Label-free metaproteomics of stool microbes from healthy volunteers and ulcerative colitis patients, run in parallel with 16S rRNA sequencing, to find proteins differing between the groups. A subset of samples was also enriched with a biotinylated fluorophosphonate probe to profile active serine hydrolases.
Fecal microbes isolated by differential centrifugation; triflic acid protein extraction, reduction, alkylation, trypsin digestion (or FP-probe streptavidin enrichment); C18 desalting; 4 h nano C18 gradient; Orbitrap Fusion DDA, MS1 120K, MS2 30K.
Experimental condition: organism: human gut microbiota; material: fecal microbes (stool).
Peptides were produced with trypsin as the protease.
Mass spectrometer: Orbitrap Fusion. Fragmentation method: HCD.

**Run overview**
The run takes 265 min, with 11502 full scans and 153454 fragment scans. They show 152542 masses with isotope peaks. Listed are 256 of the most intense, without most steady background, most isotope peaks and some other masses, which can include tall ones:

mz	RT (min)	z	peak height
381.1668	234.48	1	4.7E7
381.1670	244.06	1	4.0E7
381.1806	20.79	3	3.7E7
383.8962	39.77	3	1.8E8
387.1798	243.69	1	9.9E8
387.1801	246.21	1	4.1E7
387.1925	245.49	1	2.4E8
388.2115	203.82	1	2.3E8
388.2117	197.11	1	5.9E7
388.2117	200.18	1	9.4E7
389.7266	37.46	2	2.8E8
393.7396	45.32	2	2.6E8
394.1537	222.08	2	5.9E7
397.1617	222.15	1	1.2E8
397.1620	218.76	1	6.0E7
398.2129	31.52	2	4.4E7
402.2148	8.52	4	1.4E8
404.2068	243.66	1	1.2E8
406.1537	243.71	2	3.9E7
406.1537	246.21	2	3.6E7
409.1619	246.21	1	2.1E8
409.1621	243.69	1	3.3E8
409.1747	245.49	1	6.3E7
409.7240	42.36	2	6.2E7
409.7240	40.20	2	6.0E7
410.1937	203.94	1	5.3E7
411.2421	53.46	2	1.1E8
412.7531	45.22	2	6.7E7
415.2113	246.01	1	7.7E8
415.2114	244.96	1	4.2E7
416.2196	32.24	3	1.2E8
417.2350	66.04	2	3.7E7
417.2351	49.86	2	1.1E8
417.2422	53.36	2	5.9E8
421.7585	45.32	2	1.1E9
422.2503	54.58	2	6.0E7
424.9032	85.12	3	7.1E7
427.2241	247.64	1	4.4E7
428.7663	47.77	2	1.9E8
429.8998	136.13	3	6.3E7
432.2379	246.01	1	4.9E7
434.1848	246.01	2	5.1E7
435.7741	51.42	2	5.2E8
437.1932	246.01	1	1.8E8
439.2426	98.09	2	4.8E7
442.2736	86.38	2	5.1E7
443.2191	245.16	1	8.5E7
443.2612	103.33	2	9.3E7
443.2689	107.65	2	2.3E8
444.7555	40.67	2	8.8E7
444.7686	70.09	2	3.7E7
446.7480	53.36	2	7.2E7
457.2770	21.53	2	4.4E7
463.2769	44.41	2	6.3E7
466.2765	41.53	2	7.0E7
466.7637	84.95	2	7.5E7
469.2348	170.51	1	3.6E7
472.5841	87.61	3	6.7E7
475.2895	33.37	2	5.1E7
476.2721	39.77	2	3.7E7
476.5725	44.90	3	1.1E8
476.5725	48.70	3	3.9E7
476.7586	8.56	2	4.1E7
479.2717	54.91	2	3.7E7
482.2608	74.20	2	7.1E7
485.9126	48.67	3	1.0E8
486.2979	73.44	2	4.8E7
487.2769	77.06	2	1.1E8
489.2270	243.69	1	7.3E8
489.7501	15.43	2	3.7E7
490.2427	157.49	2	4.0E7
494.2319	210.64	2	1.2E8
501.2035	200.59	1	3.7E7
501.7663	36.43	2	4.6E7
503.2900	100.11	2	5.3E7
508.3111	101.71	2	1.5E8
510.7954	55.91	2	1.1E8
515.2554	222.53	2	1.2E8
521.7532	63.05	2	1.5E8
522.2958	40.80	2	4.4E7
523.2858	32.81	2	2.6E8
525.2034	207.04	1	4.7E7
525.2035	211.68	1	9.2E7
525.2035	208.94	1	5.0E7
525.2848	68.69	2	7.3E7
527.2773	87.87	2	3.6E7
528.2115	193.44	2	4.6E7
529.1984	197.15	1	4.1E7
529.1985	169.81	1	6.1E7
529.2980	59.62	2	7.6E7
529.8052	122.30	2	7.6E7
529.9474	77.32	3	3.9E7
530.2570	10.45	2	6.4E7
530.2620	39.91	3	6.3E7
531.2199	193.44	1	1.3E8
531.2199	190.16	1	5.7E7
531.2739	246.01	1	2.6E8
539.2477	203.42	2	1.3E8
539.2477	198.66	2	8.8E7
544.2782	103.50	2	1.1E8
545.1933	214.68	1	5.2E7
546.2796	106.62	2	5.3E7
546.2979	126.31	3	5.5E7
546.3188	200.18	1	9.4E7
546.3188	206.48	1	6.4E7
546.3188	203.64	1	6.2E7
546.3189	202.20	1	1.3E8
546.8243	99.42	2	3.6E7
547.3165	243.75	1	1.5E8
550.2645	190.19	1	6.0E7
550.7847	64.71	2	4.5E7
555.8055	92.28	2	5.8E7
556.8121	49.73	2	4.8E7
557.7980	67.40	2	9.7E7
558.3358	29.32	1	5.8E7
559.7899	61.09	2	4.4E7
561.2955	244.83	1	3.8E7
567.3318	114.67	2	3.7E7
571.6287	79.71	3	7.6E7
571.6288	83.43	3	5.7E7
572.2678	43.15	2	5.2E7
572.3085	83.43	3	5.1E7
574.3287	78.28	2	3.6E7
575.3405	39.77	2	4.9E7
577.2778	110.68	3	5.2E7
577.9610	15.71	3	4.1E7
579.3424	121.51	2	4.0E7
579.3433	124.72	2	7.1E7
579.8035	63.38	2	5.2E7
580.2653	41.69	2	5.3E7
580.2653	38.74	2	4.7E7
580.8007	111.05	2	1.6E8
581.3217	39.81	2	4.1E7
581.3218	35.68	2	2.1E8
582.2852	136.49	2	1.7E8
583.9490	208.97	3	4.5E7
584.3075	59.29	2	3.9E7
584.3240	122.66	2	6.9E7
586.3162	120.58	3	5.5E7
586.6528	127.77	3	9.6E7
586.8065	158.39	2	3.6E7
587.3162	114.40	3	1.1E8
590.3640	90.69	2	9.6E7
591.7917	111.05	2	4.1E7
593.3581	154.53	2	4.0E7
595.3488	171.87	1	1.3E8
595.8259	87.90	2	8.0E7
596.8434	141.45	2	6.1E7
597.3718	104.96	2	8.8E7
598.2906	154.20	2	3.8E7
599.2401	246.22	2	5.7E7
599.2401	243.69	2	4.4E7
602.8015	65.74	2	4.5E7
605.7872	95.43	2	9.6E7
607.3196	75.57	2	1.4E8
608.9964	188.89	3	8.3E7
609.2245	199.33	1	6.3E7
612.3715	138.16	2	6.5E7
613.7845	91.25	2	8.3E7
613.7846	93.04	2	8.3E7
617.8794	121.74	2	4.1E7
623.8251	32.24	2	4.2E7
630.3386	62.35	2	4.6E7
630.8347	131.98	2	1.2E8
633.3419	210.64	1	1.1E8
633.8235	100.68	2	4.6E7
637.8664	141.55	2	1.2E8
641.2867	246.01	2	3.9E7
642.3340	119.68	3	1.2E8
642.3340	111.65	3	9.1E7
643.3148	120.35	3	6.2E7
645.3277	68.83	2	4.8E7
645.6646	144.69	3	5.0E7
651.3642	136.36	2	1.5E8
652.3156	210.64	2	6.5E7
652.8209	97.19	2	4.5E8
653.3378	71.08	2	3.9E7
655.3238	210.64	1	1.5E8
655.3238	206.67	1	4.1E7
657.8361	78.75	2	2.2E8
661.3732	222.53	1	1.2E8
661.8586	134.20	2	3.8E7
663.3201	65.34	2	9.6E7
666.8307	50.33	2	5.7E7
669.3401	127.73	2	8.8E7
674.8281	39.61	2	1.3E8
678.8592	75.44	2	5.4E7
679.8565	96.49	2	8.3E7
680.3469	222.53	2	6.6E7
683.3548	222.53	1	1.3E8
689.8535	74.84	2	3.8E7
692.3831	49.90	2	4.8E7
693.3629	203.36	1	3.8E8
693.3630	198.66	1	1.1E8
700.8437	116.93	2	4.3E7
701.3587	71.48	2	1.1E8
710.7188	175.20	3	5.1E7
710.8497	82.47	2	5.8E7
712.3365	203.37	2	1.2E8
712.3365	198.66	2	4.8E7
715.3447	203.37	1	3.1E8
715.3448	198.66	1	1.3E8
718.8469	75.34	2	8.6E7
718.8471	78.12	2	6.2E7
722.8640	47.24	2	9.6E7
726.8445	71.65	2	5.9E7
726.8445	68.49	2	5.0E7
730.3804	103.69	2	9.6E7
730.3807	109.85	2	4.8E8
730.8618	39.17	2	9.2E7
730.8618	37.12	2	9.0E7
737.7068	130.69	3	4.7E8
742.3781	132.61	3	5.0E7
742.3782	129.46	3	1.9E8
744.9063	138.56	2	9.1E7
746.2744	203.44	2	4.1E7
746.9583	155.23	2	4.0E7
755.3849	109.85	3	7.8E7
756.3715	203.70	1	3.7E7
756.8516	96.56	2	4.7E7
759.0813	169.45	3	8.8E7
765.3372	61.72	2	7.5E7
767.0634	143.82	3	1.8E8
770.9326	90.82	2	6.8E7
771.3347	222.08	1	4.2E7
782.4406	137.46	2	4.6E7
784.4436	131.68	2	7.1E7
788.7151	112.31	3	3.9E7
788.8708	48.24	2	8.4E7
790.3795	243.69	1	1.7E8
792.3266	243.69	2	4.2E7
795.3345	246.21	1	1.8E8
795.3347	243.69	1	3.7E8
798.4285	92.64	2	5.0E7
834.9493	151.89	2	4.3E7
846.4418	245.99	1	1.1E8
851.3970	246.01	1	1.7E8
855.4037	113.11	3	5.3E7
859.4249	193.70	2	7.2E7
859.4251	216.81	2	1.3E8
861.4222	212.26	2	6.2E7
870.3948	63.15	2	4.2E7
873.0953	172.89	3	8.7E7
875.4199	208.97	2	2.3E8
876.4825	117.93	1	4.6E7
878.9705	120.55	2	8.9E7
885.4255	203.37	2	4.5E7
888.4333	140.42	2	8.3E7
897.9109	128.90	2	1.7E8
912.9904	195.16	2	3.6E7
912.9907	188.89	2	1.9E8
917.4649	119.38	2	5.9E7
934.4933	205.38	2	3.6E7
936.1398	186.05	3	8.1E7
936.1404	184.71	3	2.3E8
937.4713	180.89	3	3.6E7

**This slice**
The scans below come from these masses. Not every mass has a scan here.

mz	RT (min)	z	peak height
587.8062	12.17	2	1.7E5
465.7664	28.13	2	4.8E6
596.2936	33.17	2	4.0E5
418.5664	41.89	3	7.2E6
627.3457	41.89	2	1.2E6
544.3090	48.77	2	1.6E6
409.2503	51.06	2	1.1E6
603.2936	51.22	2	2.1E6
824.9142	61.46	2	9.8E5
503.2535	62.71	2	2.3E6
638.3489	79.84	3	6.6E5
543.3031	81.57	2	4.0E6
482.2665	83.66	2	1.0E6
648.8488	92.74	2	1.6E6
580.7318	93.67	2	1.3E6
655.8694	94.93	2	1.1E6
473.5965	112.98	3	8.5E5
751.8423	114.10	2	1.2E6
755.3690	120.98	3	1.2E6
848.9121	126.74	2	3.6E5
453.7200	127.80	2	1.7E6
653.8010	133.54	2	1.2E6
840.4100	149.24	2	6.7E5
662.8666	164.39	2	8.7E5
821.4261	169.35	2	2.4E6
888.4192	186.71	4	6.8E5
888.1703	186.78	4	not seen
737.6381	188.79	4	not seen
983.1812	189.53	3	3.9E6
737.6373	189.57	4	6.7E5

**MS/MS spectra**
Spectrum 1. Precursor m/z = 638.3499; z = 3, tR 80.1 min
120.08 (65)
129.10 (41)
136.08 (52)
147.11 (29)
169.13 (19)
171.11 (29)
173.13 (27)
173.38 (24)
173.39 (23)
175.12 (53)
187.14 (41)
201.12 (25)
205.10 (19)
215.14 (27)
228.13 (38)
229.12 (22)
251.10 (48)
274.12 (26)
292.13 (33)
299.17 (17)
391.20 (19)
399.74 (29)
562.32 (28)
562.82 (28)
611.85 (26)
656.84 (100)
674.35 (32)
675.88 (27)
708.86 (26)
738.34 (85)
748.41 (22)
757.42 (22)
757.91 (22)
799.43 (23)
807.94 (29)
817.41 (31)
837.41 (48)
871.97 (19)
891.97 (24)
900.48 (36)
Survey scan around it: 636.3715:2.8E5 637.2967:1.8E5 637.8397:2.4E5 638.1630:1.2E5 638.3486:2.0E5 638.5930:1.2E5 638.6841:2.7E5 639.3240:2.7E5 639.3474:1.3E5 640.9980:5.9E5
Putative peptide: IGGATYQVPIDVRPDRR
Assignment confidence: confident, 98%
Interpreted peaks:
ion	m/z
immonium Y	136.08
b2	171.11
y1	175.12
b3	228.13
b4	299.17
internal YQV	391.20
y6^2+	399.74
y9^2+	562.32
y9^2+ isotope	562.82
y10^2+	611.85
y11^2+	675.88
y12-18^2+	748.41
y12^2+	757.42
y12^2+ isotope	757.91
y13^2+	807.94
y15^2+	871.97
y16-17^2+	891.97
y16^2+	900.48

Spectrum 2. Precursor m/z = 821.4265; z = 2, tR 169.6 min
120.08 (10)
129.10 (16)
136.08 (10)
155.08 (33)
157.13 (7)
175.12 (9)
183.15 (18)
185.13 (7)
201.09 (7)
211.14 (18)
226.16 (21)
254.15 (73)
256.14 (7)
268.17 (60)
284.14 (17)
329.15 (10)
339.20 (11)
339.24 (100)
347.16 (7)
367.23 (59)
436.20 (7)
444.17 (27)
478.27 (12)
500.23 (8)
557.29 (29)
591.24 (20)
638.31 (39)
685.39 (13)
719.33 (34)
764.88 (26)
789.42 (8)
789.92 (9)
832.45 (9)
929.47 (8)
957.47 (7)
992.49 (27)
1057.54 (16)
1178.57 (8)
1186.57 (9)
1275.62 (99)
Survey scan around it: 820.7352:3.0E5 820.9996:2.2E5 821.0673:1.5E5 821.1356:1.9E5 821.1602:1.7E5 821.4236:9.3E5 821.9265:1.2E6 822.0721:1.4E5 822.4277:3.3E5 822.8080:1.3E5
Putative peptide: IPGVPWC(cam)FKPLQEA
Assignment confidence: confident, 99%
Interpreted peaks:
ion	m/z
immonium F	120.08
internal PG	155.08
a2	183.15
y2-18	201.09
b2	211.14
internal KP	226.16
internal PGV	254.15
internal PW-28	256.14
b3	268.17
internal PW	284.14
y3-18	329.15
internal PLQ	339.20
a4	339.24
y3	347.16
b4	367.23
internal C(cam)FK	436.20
internal PWC(cam)	444.17
y5	557.29
internal PWC(cam)F	591.24
y10^2+	638.31
y6	685.39
internal PWC(cam)FK	719.33
y13^2+	764.88
y7	832.45
a8	929.47
b8	957.47
y8	992.49
y9	1178.57
y10	1275.62

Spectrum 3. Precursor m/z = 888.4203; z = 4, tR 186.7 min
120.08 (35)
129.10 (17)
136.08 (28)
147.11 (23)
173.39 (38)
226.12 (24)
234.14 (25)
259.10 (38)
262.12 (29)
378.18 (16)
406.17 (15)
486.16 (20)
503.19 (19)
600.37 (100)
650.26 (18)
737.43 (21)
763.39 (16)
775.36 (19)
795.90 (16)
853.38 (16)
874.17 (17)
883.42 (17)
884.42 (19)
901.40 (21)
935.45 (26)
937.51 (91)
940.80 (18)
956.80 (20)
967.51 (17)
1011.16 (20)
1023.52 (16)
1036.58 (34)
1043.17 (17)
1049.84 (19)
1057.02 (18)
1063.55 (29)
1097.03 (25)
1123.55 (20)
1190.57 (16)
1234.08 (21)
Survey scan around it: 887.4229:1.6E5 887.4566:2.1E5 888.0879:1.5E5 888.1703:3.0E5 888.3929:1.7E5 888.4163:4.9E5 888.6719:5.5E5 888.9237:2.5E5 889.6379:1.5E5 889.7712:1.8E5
Putative peptide: SGNFNFGAYHTLEEISQEM(ox)DNLVAEHPGLVSK selected as M+1
Assignment confidence: probable, 90%
Interpreted peaks:
ion	m/z
immonium F	120.08
y1-18	129.10
immonium Y	136.08
y1	147.11
y2	234.14
b3	259.10
internal NF	262.12
a4	378.18
b4	406.17
b5-17	503.19
y6	600.37
b6-17	650.26
y7	737.43
y14^2+	763.39
y16-17^2+	883.42
y17^2+	935.45
y9	937.51
y10	1036.58

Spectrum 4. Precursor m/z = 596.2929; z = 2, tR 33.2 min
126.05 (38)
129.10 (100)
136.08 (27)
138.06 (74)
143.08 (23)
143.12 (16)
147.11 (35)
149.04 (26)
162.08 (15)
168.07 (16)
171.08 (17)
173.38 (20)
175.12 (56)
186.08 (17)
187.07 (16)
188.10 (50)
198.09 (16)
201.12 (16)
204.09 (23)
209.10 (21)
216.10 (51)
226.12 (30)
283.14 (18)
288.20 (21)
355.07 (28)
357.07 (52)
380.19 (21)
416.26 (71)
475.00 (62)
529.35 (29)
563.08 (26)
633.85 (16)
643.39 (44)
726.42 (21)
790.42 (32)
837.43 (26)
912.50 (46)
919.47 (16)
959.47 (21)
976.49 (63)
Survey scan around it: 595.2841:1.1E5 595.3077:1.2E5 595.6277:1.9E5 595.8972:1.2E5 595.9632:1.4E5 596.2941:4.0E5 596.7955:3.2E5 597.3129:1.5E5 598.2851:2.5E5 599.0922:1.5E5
Putative peptide: NTGEM(ox)NIQLR
Assignment confidence: confident, 99%
Interpreted peaks:
ion	m/z
y1	175.12
a2	188.10
b2-18	198.09
b2	216.10
y2	288.20
y3	416.26
y4	529.35
y5	643.39
y6-64	726.42
y6	790.42
y7	919.47
y8-17	959.47
y8	976.49

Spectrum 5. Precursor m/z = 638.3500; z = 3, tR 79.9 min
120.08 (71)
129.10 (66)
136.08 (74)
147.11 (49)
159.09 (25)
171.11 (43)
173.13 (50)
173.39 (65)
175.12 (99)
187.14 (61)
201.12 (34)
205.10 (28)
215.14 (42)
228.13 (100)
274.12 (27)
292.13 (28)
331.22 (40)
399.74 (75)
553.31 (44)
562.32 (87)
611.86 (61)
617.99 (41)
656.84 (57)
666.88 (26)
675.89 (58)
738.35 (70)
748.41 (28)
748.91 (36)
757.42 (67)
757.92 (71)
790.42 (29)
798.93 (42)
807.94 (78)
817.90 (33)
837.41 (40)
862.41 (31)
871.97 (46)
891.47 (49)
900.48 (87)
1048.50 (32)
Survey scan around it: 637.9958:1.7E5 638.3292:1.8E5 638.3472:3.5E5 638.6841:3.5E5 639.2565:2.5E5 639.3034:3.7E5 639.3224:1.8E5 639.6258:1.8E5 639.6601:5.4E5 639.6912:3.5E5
Same precursor as scan 1 and at about the same time. Shared peaks include scan 1's y6^2+, y9^2+, y10^2+, y11^2+, y12^2+, y13^2+, y15^2+ and y16^2+.
Putative peptide: IGGATYQVPIDVRPDRR
Assignment confidence: confident, 99%
Interpreted peaks:
ion	m/z
immonium Y	136.08
b2	171.11
y1	175.12
b3	228.13
internal YQ	292.13
y2	331.22
y6^2+	399.74
y9-18^2+	553.31
y9^2+	562.32
y10^2+	611.86
y11-18^2+	666.88
y11^2+	675.89
y12-18^2+	748.41
y12-17^2+	748.91
y12^2+	757.42
y12^2+ isotope	757.92
y13-18^2+	798.93
y13^2+	807.94
y15^2+	871.97
y16-18^2+	891.47
y16^2+	900.48

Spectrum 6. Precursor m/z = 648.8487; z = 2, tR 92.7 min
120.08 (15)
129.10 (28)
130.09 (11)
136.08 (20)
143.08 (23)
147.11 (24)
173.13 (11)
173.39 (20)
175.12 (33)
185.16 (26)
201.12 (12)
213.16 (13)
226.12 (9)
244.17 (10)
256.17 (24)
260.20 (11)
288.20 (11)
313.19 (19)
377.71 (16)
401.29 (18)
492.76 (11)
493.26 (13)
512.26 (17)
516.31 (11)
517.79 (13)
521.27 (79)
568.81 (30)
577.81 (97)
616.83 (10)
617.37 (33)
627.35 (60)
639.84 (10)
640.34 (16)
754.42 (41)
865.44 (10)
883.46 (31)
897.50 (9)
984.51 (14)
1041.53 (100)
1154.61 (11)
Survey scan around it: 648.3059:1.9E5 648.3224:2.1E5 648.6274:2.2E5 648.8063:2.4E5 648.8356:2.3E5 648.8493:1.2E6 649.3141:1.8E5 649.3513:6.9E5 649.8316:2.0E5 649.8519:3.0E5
Putative peptide: (carb)-VIGTEHTDIIR
Assignment confidence: probable, 90%
Interpreted peaks:
ion	m/z
b1	143.08
y1	175.12
b2	256.17
y2	288.20
b3	313.19
y6^2+	377.71
y3	401.29
y8^2+	492.76
y8^2+ isotope	493.26
y9-18^2+	512.26
y4	516.31
y9^2+	521.27
y10-18^2+	568.81
y10^2+	577.81
y5	617.37
precursor-18^2+	639.84
precursor-17^2+	640.34
y6	754.42
y7-18	865.44
y7	883.46
y8	984.51
y9	1041.53
y10	1154.61

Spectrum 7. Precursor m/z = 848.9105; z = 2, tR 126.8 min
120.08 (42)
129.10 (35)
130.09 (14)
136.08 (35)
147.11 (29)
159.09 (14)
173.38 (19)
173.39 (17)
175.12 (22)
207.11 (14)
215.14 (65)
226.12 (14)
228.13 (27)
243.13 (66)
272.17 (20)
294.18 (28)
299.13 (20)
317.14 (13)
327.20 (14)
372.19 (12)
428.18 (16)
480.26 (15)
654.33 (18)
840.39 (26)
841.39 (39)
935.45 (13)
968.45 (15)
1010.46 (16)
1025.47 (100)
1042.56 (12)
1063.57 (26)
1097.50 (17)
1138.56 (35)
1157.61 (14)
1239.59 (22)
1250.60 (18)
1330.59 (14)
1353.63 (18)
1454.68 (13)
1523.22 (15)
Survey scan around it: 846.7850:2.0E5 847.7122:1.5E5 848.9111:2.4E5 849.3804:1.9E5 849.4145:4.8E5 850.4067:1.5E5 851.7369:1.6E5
Putative peptide: LETGGTIGQADSSWFK
Assignment confidence: confident, 99%
Interpreted peaks:
ion	m/z
immonium F	120.08
y1-18	129.10
y1-17	130.09
y1	147.11
immonium W	159.09
a2	215.14
b2	243.13
y2	294.18
internal TGGT	317.14
y3	480.26
y5	654.33
y7	840.39
y8	968.45
y9	1025.47
y10	1138.56
y11	1239.59
y13	1353.63
y14	1454.68

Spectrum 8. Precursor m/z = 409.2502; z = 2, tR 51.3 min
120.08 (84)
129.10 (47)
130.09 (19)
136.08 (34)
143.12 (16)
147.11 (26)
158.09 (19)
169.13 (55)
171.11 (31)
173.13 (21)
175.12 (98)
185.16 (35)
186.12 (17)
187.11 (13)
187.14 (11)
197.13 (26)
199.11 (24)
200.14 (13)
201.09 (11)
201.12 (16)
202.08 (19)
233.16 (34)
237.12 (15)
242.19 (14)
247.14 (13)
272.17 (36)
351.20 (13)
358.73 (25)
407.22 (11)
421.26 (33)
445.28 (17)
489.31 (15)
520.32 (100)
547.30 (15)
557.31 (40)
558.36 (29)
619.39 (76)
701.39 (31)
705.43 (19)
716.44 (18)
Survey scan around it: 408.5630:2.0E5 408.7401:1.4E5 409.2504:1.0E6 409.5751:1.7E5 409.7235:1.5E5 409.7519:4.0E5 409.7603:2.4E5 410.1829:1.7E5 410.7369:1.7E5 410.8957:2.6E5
Putative peptide: TPVVFVR
Assignment confidence: confident, 98%
Interpreted peaks:
ion	m/z
immonium F	120.08
y1-17	158.09
internal PV-28	169.13
a2	171.11
y1	175.12
internal PV	197.13
b2	199.11
internal VF	247.14
y6^2+	358.73
y3	421.26
y4	520.32
y5	619.39
y6	716.44

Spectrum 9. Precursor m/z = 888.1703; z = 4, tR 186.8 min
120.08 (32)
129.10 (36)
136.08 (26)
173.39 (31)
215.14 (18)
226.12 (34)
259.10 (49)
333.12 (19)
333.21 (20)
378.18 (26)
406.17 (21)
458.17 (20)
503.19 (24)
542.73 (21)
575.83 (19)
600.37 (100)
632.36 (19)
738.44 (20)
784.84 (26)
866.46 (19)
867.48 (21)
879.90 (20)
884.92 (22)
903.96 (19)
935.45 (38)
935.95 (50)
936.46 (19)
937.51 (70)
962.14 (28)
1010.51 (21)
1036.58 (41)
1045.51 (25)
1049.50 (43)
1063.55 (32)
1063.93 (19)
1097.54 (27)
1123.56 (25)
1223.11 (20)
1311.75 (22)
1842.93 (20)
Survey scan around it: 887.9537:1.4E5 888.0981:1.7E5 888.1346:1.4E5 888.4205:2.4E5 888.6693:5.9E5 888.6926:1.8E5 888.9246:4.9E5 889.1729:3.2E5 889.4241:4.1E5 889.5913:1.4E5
Putative peptide: SGNFNFGAYHTLEEISQEM(ox)DNLVAEHPGLVSK
Assignment confidence: probable, 90%
Interpreted peaks:
ion	m/z
immonium F	120.08
y1-18	129.10
immonium Y	136.08
y4-17^2+	215.14
b3	259.10
y3	333.21
a4	378.18
b4	406.17
b5-17	503.19
y6	600.37
y12^2+	632.36
y8	866.46
y17^2+	935.45
y17^2+ isotope	935.95
y9	937.51
y10	1036.58

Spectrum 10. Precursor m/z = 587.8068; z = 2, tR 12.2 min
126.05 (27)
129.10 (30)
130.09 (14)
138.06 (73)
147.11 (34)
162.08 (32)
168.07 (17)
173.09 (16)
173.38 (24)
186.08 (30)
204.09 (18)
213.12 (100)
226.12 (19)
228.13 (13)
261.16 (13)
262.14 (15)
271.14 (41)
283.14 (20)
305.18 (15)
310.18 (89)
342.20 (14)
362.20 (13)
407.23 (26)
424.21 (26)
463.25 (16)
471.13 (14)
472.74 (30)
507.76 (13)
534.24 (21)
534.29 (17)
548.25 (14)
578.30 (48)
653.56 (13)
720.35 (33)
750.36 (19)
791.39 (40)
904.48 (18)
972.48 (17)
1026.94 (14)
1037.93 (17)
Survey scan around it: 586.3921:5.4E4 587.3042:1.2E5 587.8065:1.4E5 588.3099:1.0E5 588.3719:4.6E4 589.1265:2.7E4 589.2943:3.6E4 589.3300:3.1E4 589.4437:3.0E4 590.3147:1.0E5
Putative peptide: AAQLAGEATQSK
Assignment confidence: confident, 99%
Interpreted peaks:
ion	m/z
y1-18	129.10
y1-17	130.09
y1	147.11
b3	271.14
y3	362.20
y4	463.25
y10-18^2+	507.76
y5	534.29
y7	720.35
y8	791.39
y9	904.48

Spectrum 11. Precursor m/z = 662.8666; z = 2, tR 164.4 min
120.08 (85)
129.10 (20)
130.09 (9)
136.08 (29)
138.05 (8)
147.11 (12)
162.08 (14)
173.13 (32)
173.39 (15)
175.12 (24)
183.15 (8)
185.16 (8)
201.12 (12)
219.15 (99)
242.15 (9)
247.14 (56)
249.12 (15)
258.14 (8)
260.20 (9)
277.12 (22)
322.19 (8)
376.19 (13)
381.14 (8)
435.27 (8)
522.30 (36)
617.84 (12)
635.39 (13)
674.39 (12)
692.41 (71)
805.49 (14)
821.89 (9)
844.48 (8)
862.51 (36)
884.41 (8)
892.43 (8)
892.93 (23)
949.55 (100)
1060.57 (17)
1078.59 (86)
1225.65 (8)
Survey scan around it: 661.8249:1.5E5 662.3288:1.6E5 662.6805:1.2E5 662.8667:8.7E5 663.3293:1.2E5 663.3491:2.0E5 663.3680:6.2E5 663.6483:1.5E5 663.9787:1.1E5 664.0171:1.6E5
Putative peptide: LFDSGLGISLFR
Assignment confidence: confident, 99%
Interpreted peaks:
ion	m/z
immonium F	120.08
internal IS-28	173.13
y1	175.12
internal IS	201.12
internal SGL	258.14
y2	322.19
b3	376.19
y3	435.27
y4	522.30
y5	635.39
y6	692.41
y7	805.49
y8	862.51
y9	949.55

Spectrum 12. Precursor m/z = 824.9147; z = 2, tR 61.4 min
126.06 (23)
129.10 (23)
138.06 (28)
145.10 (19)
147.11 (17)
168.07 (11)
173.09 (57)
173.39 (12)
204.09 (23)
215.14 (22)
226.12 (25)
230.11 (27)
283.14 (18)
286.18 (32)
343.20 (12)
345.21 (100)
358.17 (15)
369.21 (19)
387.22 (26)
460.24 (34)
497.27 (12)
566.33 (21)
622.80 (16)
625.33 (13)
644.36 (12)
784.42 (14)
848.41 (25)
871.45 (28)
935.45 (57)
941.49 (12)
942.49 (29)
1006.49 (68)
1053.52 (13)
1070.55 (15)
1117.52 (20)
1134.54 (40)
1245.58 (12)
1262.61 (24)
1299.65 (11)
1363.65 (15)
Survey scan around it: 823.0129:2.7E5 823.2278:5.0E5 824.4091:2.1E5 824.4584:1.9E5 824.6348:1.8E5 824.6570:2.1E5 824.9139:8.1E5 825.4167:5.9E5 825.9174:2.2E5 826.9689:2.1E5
Putative peptide: TALTQQASGM(ox)ALDPTK
Assignment confidence: confident, 99%
Interpreted peaks:
ion	m/z
y1-18	129.10
a2	145.10
y1	147.11
b2	173.09
internal LT	215.14
internal TQ	230.11
b3	286.18
internal LTQ	343.20
y3	345.21
internal TQQ	358.17
b4-18	369.21
b4	387.22
y4	460.24
b5-18	497.27
y12-18^2+	622.80
b6-18	625.33
y6	644.36
y8-64	784.42
y8	848.41
y9-64	871.45
y9	935.45
y10-64	942.49
y10	1006.49
y11-64	1070.55
y11-17	1117.52
y11	1134.54
y12-17	1245.58
y12	1262.61
y13-64	1299.65
y13	1363.65

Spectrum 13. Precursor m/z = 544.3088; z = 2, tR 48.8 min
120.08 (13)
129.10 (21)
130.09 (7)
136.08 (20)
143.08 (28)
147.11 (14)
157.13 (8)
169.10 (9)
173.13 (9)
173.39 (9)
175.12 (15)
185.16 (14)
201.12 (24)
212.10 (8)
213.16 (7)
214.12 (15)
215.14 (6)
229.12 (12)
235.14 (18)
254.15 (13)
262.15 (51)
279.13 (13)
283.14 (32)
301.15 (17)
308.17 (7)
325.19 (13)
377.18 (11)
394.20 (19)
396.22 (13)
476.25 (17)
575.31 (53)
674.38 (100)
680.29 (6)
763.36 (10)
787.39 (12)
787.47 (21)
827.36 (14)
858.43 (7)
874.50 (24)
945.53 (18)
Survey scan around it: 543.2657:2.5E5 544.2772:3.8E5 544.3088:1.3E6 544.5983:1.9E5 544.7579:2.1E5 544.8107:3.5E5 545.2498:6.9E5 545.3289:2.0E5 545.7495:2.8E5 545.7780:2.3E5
Putative peptide: AAASIVVVDSR
Assignment confidence: confident, 99%
Interpreted peaks:
ion	m/z
b2	143.08
internal SI-28	173.13
y1	175.12
internal IV-28	185.16
internal SI	201.12
internal IV	213.16
b3	214.12
y2	262.15
b4-18	283.14
b4	301.15
y3	377.18
b5-18	396.22
y4	476.25
y5	575.31
y6	674.38
y7	787.47
y8	874.50
y9	945.53

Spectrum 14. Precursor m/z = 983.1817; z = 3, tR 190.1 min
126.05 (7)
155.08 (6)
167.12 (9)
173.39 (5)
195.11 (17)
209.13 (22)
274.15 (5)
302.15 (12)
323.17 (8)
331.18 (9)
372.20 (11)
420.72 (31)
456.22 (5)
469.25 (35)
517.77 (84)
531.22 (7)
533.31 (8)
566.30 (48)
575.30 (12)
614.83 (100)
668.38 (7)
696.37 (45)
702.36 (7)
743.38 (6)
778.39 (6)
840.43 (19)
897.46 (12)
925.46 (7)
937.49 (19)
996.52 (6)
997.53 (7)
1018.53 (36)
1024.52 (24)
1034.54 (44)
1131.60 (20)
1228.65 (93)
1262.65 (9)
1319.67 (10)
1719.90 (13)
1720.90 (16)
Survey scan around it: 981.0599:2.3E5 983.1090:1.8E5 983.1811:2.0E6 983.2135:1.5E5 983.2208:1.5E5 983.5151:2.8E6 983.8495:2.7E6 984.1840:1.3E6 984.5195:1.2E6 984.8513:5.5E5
Putative peptide: YPPGPLAPPQPFGPGFVPPPPPPPYGPGR
Assignment confidence: probable, 90%
Interpreted peaks:
ion	m/z
internal PG	155.08
internal PP-28	167.12
internal PP	195.11
internal PFG	302.15
internal PPQ	323.17
y7^2+	372.20
y8^2+	420.72
internal PFGPG	456.22
y9^2+	469.25
y10^2+	517.77
internal PPGPLA	533.31
y11^2+	566.30
y12^2+	614.83
a7	668.38
b7	696.37
y7	743.38
y8	840.43
y9	937.49
b10	1018.53
y10	1034.54
y11	1131.60
y12	1228.65
b12	1262.65
b13	1319.67
b17	1719.90
b17 isotope	1720.90

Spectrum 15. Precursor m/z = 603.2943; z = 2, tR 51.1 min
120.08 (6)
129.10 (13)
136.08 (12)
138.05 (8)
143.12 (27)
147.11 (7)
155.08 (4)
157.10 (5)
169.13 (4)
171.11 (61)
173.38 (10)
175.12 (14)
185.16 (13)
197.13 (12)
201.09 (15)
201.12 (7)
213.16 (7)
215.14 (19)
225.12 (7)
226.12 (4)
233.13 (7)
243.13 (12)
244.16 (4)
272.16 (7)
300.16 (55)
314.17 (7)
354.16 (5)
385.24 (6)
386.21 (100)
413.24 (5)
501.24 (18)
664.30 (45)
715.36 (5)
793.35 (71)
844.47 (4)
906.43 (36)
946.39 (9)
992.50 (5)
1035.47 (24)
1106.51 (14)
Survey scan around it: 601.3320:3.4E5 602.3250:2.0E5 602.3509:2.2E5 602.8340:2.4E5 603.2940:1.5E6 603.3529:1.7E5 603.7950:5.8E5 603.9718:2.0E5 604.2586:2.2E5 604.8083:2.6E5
Putative peptide: VAEIEYDPNR
Assignment confidence: confident, 99%
Interpreted peaks:
ion	m/z
immonium Y	136.08
a2	143.12
b2	171.11
y1	175.12
internal AE	201.09
internal EI-28	215.14
internal EI-18	225.12
internal EI	243.13
a3	272.16
b3	300.16
internal AEI	314.17
a4	385.24
y3	386.21
b4	413.24
y4	501.24
y5	664.30
y6	793.35
y7	906.43
y8	1035.47
y9	1106.51

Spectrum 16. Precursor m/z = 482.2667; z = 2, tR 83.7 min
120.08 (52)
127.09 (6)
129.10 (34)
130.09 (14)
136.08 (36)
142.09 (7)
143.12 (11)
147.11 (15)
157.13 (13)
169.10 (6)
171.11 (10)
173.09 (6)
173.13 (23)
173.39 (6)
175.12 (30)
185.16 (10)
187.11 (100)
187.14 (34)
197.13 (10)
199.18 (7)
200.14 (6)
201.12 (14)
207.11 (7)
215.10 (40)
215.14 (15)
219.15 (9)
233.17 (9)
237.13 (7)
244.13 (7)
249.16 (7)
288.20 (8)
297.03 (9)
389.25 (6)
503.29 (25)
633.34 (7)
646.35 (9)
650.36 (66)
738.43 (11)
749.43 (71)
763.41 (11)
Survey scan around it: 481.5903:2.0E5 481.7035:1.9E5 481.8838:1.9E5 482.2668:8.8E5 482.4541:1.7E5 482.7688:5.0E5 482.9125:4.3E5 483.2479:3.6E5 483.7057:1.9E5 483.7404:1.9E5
Putative peptide: DVVFNTLR
Assignment confidence: probable, 95%
Interpreted peaks:
ion	m/z
immonium F	120.08
y1	175.12
a2	187.11
internal TL-28	187.14
internal TL-18	197.13
b2	215.10
internal TL	215.14
y2	288.20
y3	389.25
y4	503.29
y5-17	633.34
y5	650.36
y6	749.43

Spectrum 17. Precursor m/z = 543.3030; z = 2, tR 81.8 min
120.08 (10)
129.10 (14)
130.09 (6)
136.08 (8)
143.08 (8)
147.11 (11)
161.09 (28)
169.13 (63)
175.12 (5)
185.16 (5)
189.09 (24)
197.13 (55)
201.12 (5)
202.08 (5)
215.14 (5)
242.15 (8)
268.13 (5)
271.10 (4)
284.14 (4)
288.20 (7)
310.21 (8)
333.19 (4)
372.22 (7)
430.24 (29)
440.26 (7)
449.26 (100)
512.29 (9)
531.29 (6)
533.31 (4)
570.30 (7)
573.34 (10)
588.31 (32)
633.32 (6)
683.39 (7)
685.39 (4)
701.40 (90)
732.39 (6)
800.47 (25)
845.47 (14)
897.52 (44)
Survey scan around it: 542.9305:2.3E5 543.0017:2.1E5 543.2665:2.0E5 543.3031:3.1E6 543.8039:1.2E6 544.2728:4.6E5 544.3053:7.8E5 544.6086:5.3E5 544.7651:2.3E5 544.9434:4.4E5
Putative peptide: TSPVIGTPWK
Assignment confidence: confident, 99%
Interpreted peaks:
ion	m/z
y1-18	129.10
y1-17	130.09
y1	147.11
a2	161.09
internal PV-28	169.13
b2	189.09
internal PV	197.13
b3-18	268.13
internal PW	284.14
internal PVI	310.21
y2	333.19
y3	430.24
y8-18^2+	440.26
y8^2+	449.26
y4	531.29
y5-18	570.30
y5	588.31
y6-18	683.39
y6	701.40
y7	800.47
y8	897.52

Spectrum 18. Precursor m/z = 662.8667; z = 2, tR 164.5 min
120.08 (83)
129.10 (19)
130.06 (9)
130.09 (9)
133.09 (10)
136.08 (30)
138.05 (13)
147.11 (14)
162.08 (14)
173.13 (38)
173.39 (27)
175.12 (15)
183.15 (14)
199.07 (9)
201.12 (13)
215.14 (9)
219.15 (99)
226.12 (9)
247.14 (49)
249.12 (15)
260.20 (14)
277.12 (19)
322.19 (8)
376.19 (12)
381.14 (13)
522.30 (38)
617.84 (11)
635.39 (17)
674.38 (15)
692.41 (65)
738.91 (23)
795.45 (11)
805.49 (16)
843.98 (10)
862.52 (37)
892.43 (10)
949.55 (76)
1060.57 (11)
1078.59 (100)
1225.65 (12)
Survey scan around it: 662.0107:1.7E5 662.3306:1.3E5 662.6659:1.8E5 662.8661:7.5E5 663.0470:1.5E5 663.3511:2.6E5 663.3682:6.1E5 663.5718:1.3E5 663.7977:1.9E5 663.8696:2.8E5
Same precursor as scan 11 and at about the same time. The peaks in common include that scan's y1, y2, y4, y5, y6, y7, y8 and y9.
Putative peptide: LFDSGLGISLFR
Assignment confidence: confident, 99%
Interpreted peaks:
ion	m/z
immonium F	120.08
y1	175.12
y2	322.19
b3	376.19
y4	522.30
y5	635.39
y6	692.41
y7	805.49
y8	862.52
y9	949.55

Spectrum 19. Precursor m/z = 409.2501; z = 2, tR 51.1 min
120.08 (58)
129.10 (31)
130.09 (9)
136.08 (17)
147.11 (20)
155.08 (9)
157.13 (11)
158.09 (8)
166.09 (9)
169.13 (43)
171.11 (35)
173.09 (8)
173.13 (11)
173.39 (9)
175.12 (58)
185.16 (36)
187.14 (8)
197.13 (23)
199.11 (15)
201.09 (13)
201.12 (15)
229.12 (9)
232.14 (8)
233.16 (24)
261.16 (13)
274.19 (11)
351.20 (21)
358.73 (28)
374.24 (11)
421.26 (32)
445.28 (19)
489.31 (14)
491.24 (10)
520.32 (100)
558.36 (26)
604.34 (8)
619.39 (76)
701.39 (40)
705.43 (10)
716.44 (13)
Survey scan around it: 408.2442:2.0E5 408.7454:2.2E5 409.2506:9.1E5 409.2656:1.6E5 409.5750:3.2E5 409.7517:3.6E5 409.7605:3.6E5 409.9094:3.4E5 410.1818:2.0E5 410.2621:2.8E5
Same precursor as scan 8 and at about the same time. The peaks in common include that scan's b2, y1, y3, y4, y5, y6 and y6^2+.
Putative peptide: TPVVFVR
Assignment confidence: confident, 99%
Interpreted peaks:
ion	m/z
immonium F	120.08
y1-17	158.09
internal PV-28	169.13
a2	171.11
y1	175.12
internal PV	197.13
b2	199.11
y2	274.19
y6^2+	358.73
y3	421.26
internal VVFV	445.28
y4	520.32
y5	619.39
y6	716.44

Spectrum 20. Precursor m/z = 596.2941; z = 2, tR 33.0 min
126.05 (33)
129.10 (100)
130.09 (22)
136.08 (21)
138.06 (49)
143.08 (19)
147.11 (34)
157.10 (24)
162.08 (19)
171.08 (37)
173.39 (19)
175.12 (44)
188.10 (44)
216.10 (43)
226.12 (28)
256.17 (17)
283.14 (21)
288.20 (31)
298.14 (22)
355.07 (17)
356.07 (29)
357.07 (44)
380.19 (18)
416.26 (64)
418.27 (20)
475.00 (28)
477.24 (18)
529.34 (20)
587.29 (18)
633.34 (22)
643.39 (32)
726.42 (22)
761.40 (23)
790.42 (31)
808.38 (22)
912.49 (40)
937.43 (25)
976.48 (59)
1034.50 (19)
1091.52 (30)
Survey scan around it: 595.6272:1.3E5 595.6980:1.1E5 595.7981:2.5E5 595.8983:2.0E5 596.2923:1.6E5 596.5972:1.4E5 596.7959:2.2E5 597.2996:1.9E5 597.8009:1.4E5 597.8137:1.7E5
Same precursor as scan 4 and at about the same time. Recurring here: scan 4's b2, y1, y2, y3, y4, y5, y6 and y8.
Putative peptide: NTGEM(ox)NIQLR
Assignment confidence: confident, 99%
Interpreted peaks:
ion	m/z
y1	175.12
a2	188.10
b2	216.10
y2	288.20
y3	416.26
y4	529.34
precursor-18^2+	587.29
y5	643.39
y6-64	726.42
y6	790.42
y8-64	912.49
y8	976.48

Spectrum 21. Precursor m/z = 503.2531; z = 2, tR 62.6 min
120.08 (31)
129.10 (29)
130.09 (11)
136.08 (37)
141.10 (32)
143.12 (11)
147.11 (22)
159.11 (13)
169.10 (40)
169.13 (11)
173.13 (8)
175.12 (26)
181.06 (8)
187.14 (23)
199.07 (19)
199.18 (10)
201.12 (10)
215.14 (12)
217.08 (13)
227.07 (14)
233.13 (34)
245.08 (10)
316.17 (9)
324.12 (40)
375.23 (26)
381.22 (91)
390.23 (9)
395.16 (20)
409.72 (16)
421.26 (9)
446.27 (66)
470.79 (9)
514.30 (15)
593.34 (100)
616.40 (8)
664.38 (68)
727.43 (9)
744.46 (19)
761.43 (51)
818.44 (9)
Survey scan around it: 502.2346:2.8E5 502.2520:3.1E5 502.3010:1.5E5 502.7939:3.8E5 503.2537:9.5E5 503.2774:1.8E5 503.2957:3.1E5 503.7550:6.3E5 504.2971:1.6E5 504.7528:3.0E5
Putative peptide: EDPAFASIR
Assignment confidence: confident, 99%
Interpreted peaks:
ion	m/z
immonium F	120.08
internal PA-28	141.10
internal PA	169.10
internal SI-28	173.13
y1	175.12
internal SI	201.12
a2	217.08
b2-18	227.07
b2	245.08
internal PAF	316.17
b3-18	324.12
y3	375.23
y7^2+	381.22
b4-18	395.16
y4	446.27
y5	593.34
y6	664.38
y7	761.43

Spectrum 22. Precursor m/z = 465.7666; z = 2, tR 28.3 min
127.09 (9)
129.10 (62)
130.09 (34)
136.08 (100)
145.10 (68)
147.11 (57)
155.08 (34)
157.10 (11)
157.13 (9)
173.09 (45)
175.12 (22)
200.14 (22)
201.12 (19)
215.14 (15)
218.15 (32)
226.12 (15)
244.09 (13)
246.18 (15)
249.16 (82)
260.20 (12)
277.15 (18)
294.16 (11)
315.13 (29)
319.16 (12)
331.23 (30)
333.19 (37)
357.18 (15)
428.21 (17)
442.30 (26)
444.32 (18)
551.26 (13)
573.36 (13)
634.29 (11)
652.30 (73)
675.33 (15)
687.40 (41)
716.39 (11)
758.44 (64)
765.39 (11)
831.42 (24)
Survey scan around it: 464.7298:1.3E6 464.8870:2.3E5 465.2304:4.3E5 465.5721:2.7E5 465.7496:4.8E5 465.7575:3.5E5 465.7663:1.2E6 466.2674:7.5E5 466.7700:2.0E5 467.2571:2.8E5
Putative peptide: ATANEILAK
Assignment confidence: confident, 99%
Interpreted peaks:
ion	m/z
y1-18	129.10
y1-17	130.09
a2	145.10
y1	147.11
b2-18	155.08
b2	173.09
y2-18	200.14
y2-17	201.12
y2	218.15
b3-18	226.12
internal NE	244.09
internal ANE	315.13
y3	331.23
internal NEI	357.18
internal ANEI	428.21
y4	444.32
y5	573.36
y6	687.40
y7	758.44

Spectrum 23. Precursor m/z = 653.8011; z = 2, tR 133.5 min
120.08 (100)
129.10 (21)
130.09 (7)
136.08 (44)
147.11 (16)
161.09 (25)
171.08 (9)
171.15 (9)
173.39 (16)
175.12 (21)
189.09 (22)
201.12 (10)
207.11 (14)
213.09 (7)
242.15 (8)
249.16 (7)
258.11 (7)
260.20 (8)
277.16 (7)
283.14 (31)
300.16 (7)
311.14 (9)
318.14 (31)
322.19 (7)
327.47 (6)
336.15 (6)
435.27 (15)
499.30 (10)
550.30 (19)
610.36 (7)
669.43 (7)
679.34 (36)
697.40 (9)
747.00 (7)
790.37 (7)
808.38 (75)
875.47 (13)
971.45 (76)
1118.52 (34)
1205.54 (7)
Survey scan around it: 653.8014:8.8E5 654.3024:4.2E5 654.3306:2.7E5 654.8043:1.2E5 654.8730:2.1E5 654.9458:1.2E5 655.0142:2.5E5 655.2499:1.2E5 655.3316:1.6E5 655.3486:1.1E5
Putative peptide: TSFYEEDLFR
Assignment confidence: confident, 99%
Interpreted peaks:
ion	m/z
immonium F	120.08
immonium Y	136.08
a2	161.09
b2-18	171.08
y1	175.12
b2	189.09
internal FY-28	283.14
internal FY	311.14
b3-18	318.14
y2	322.19
b3	336.15
y3	435.27
y4	550.30
y5	679.34
y6-18	790.37
y6	808.38
y7	971.45
y8	1118.52

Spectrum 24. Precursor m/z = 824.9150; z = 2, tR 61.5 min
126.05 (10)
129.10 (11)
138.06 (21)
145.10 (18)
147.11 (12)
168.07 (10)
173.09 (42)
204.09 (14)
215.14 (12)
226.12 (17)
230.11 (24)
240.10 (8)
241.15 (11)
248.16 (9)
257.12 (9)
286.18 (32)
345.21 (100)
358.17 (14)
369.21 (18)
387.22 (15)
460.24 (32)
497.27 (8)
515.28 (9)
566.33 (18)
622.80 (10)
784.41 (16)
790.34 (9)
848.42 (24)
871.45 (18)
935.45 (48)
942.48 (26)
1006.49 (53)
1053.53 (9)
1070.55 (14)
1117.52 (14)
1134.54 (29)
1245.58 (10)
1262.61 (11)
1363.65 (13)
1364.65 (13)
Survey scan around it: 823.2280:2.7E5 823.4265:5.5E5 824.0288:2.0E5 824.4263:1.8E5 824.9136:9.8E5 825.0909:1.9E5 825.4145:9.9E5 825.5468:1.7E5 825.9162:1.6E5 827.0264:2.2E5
Same precursor as scan 12 and at about the same time. Recurring here: that scan's y3, y4, y8, y9, y10, y11, y12 and y13.
Putative peptide: TALTQQASGM(ox)ALDPTK
Assignment confidence: confident, 99%
Interpreted peaks:
ion	m/z
y1-18	129.10
a2	145.10
y1	147.11
b2	173.09
internal LT	215.14
internal TQ	230.11
y2	248.16
internal QQ	257.12
b3	286.18
y3	345.21
internal TQQ	358.17
b4-18	369.21
b4	387.22
y4	460.24
b5-18	497.27
b5	515.28
y12-18^2+	622.80
y8-64	784.41
y8	848.42
y9-64	871.45
y9	935.45
y10-64	942.48
y10	1006.49
y11-64	1070.55
y11-17	1117.52
y11	1134.54
y12-17	1245.58
y12	1262.61
y13	1363.65
y13 isotope	1364.65

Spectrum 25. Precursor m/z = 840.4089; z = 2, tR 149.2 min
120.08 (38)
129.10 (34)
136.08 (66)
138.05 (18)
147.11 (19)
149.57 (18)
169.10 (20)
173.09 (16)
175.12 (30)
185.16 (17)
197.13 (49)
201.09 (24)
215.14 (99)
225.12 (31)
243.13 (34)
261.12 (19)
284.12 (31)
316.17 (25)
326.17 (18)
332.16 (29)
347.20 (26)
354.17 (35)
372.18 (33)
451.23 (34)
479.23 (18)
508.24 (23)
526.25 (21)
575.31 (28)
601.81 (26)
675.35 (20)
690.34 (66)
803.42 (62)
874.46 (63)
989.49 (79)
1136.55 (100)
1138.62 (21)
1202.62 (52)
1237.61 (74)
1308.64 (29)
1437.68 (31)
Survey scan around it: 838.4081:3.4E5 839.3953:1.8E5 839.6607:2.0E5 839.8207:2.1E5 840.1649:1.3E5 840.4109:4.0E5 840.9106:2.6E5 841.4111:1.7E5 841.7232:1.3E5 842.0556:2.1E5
Putative peptide: EIEATFDAIDLDATR
Assignment confidence: confident, 99%
Interpreted peaks:
ion	m/z
immonium F	120.08
internal AT	173.09
y1	175.12
internal EA	201.09
a2	215.14
b2-18	225.12
b2	243.13
y3	347.20
b3-18	354.17
b3	372.18
b5-18	526.25
y5	575.31
y6	690.34
y7	803.42
y8	874.46
y9	989.49
y10	1136.55
y11	1237.61
y12	1308.64
y13	1437.68

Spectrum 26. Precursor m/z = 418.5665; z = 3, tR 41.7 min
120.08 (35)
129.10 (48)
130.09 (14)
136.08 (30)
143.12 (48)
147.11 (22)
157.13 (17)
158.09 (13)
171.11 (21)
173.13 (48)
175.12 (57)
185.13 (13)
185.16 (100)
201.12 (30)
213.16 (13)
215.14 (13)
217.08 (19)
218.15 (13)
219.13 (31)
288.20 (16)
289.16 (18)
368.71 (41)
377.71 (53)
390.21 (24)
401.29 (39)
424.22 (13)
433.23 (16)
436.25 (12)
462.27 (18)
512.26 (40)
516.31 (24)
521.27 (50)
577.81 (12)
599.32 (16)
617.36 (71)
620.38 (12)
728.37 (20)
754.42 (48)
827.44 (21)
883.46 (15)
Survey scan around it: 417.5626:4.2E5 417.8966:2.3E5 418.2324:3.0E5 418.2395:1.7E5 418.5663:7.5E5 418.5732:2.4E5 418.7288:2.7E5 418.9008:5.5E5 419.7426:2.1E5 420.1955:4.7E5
Relative to scan 6, this peptide measures about 43.01 Da lighter. Recurring here: that scan's y3, y4, y5, y6, y6^2+, y7, y9^2+ and y10^2+. Moved by the same mass: scan 6's b2 to 213.16.
Putative peptide: VIGTEHTDIIR
Assignment confidence: confident, 99%
Interpreted peaks:
ion	m/z
internal IG-28	143.12
y1-17	158.09
internal IG	171.11
y1	175.12
a2	185.16
b2	213.16
internal TD	217.08
y2	288.20
y6-18^2+	368.71
y6^2+	377.71
y3	401.29
y7-18^2+	433.23
y9-18^2+	512.26
y4	516.31
y9^2+	521.27
y10^2+	577.81
y5	617.36
y6	754.42
y7	883.46

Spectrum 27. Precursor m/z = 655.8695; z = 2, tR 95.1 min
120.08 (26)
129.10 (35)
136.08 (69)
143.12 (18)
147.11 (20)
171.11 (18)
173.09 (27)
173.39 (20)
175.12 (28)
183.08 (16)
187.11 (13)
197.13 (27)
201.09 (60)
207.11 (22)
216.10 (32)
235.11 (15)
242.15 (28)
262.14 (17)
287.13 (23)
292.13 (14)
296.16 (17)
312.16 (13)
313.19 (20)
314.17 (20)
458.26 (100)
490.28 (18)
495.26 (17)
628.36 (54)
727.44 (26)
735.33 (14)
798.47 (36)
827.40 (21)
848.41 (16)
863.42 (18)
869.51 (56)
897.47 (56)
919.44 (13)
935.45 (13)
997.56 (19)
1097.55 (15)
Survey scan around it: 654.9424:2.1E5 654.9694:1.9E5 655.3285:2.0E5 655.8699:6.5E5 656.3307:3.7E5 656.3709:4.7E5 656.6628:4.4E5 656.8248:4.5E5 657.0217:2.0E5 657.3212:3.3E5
Putative peptide: EALQAAVGLPVDK
Assignment confidence: confident, 99%
Interpreted peaks:
ion	m/z
y1-18	129.10
internal AV-28	143.12
y1	147.11
internal AV	171.11
a2	173.09
b2-18	183.08
internal PV	197.13
b2	201.09
internal LQ	242.15
y2	262.14
b3-18	296.16
internal PVD	312.16
internal ALQ	313.19
b3	314.17
y4	458.26
y10-18^2+	490.28
b5-18	495.26
y6	628.36
y7	727.44
y8	798.47
y9	869.51
y10	997.56

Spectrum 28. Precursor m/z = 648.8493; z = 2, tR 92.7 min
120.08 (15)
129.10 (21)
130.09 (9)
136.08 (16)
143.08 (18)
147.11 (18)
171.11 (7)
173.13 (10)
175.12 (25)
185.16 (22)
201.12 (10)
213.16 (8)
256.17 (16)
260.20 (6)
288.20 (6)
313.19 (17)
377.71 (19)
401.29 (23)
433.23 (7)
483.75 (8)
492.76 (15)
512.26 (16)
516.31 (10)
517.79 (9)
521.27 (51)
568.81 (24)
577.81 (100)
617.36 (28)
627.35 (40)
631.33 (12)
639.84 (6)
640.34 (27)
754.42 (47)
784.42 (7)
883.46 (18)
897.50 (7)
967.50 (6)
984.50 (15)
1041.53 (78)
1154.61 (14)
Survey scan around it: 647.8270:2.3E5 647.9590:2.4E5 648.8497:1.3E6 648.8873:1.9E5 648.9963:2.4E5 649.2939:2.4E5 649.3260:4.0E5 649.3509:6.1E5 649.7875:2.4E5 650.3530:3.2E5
The same precursor as scan 6 and at about the same time. The peaks in common include that scan's y6^2+, y7, y8, y8^2+, y9, y9^2+, y10 and y10^2+.
Putative peptide: (carb)-VIGTEHTDIIR
Assignment confidence: probable, 90%
Interpreted peaks:
ion	m/z
b1	143.08
internal IG	171.11
y1	175.12
b2	256.17
y2	288.20
b3	313.19
y6^2+	377.71
y3	401.29
y7-18^2+	433.23
y8-18^2+	483.75
y8^2+	492.76
y9-18^2+	512.26
y4	516.31
y9^2+	521.27
y10-18^2+	568.81
y10^2+	577.81
y5	617.36
precursor-18^2+	639.84
precursor-17^2+	640.34
y6	754.42
y7	883.46
y8	984.50
y9	1041.53
y10	1154.61

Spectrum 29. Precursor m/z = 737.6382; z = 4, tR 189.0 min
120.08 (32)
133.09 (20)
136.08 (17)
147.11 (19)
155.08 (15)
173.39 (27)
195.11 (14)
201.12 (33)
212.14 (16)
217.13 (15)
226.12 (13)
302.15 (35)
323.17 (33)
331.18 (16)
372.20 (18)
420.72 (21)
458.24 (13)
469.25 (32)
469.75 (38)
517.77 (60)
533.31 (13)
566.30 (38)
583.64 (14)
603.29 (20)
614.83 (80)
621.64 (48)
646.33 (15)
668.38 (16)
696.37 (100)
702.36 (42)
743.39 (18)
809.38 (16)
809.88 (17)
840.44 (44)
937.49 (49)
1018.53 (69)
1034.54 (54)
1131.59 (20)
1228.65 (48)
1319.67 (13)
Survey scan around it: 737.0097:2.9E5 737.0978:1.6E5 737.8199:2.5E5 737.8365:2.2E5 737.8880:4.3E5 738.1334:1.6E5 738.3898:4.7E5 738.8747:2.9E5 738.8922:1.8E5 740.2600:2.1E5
The same neutral mass as scan 14, in a different charge state. Recurring here: scan 14's y9, y9^2+, y10, y10^2+, y11, y11^2+, y12 and y12^2+.
Putative peptide: YPPGPLAPPQPFGPGFVPPPPPPPYGPGR
Assignment confidence: probable, 90%
Interpreted peaks:
ion	m/z
immonium F	120.08
immonium Y	136.08
internal PG	155.08
internal PP	195.11
internal PQ	226.12
internal PFG	302.15
internal PPQ	323.17
y7^2+	372.20
y8^2+	420.72
y9^2+	469.25
y9^2+ isotope	469.75
y10^2+	517.77
internal PPGPLA	533.31
y11^2+	566.30
internal PFGPGF	603.29
y12^2+	614.83
y6	646.33
a7	668.38
b7	696.37
y7	743.39
y8	840.44
y9	937.49
b10	1018.53
y10	1034.54
y11	1131.59
y12	1228.65
b13	1319.67

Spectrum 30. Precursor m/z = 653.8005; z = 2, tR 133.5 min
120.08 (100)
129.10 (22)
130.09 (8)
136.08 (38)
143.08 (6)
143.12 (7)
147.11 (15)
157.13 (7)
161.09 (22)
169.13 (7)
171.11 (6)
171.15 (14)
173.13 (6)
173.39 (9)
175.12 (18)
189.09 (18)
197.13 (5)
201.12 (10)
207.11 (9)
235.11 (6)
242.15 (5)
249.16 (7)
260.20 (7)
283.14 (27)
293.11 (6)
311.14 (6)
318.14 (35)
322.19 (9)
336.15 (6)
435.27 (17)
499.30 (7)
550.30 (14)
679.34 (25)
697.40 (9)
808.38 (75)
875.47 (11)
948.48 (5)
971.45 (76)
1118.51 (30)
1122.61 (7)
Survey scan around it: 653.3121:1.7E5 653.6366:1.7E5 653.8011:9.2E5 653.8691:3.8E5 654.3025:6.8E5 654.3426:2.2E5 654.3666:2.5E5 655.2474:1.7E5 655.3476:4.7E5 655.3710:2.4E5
The same precursor as scan 23 and at about the same time. The peaks in common include that scan's y1, y2, y3, y4, y5, y6, y7 and y8.
Putative peptide: TSFYEEDLFR
Assignment confidence: confident, 99%
Interpreted peaks:
ion	m/z
immonium F	120.08
immonium Y	136.08
a2	161.09
y1	175.12
b2	189.09
internal SF-28	207.11
internal SF	235.11
internal FY-28	283.14
internal YE	293.11
internal FY	311.14
b3-18	318.14
y2	322.19
b3	336.15
y3	435.27
y4	550.30
y5	679.34
y6	808.38
y7	971.45
y8	1118.51

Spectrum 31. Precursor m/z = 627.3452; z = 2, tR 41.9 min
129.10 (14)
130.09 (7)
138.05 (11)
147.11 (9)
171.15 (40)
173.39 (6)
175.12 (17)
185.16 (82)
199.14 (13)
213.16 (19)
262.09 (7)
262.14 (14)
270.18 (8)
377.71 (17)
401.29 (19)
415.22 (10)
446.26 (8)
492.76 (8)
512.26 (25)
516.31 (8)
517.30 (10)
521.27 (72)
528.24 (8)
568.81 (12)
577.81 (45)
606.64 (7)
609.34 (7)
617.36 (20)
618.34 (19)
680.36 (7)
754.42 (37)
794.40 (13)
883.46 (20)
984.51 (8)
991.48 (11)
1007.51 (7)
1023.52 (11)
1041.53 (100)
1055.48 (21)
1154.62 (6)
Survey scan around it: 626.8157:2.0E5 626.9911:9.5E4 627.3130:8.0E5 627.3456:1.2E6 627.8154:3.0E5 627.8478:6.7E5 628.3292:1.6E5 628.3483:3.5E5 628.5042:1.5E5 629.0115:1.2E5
Same neutral mass as scan 26, at another charge and at about the same time. The peaks in common include that scan's y3, y4, y5, y6, y6^2+, y7, y9^2+ and y10^2+.
Putative peptide: VIGTEHTDIIR
Assignment confidence: confident, 99%
Interpreted peaks:
ion	m/z
y1	175.12
a2	185.16
b2	213.16
b3	270.18
y6^2+	377.71
y3	401.29
y8^2+	492.76
y9-18^2+	512.26
y4	516.31
y9^2+	521.27
y10-18^2+	568.81
y10^2+	577.81
y5	617.36
precursor-18^2+	618.34
y6	754.42
y7	883.46
y8	984.51
y9-18	1023.52
y9	1041.53
y10	1154.62

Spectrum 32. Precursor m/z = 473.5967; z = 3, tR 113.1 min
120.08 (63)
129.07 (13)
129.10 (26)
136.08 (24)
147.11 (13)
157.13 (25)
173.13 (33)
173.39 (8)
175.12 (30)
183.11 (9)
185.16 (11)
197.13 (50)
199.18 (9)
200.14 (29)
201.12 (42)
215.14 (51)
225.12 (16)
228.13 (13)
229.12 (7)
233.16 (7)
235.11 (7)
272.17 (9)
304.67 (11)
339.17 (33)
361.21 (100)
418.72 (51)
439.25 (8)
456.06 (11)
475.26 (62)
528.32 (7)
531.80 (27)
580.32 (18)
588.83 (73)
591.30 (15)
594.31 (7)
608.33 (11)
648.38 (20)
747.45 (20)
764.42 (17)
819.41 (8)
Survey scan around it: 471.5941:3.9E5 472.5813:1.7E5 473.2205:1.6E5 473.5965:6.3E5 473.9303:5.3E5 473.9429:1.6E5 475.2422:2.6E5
Putative peptide: unassigned

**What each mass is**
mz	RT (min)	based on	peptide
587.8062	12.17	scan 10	AAQLAGEATQSK
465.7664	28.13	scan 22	ATANEILAK
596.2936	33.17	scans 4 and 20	NTGEM(ox)NIQLR
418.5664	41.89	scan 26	VIGTEHTDIIR
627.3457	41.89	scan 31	VIGTEHTDIIR
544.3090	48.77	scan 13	AAASIVVVDSR
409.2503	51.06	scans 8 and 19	TPVVFVR
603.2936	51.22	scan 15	VAEIEYDPNR
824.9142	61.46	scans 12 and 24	TALTQQASGM(ox)ALDPTK
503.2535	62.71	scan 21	EDPAFASIR
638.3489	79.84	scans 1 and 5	IGGATYQVPIDVRPDRR
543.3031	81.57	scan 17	TSPVIGTPWK
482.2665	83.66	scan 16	DVVFNTLR
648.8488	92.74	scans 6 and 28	(carb)-VIGTEHTDIIR
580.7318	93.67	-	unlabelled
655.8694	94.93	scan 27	EALQAAVGLPVDK
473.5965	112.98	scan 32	unlabelled
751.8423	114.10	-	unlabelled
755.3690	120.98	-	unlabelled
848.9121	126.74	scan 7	LETGGTIGQADSSWFK
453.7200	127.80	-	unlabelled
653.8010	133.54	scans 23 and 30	TSFYEEDLFR
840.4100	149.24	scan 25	EIEATFDAIDLDATR
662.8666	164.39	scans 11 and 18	LFDSGLGISLFR
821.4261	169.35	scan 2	IPGVPWC(cam)FKPLQEA
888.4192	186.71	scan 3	SGNFNFGAYHTLEEISQEM(ox)DNLVAEHPGLVSK selected as M+1
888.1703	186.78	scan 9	SGNFNFGAYHTLEEISQEM(ox)DNLVAEHPGLVSK
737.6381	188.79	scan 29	YPPGPLAPPQPFGPGFVPPPPPPPYGPGR
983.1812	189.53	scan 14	YPPGPLAPPQPFGPGFVPPPPPPPYGPGR
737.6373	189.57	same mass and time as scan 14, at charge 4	YPPGPLAPPQPFGPGFVPPPPPPPYGPGR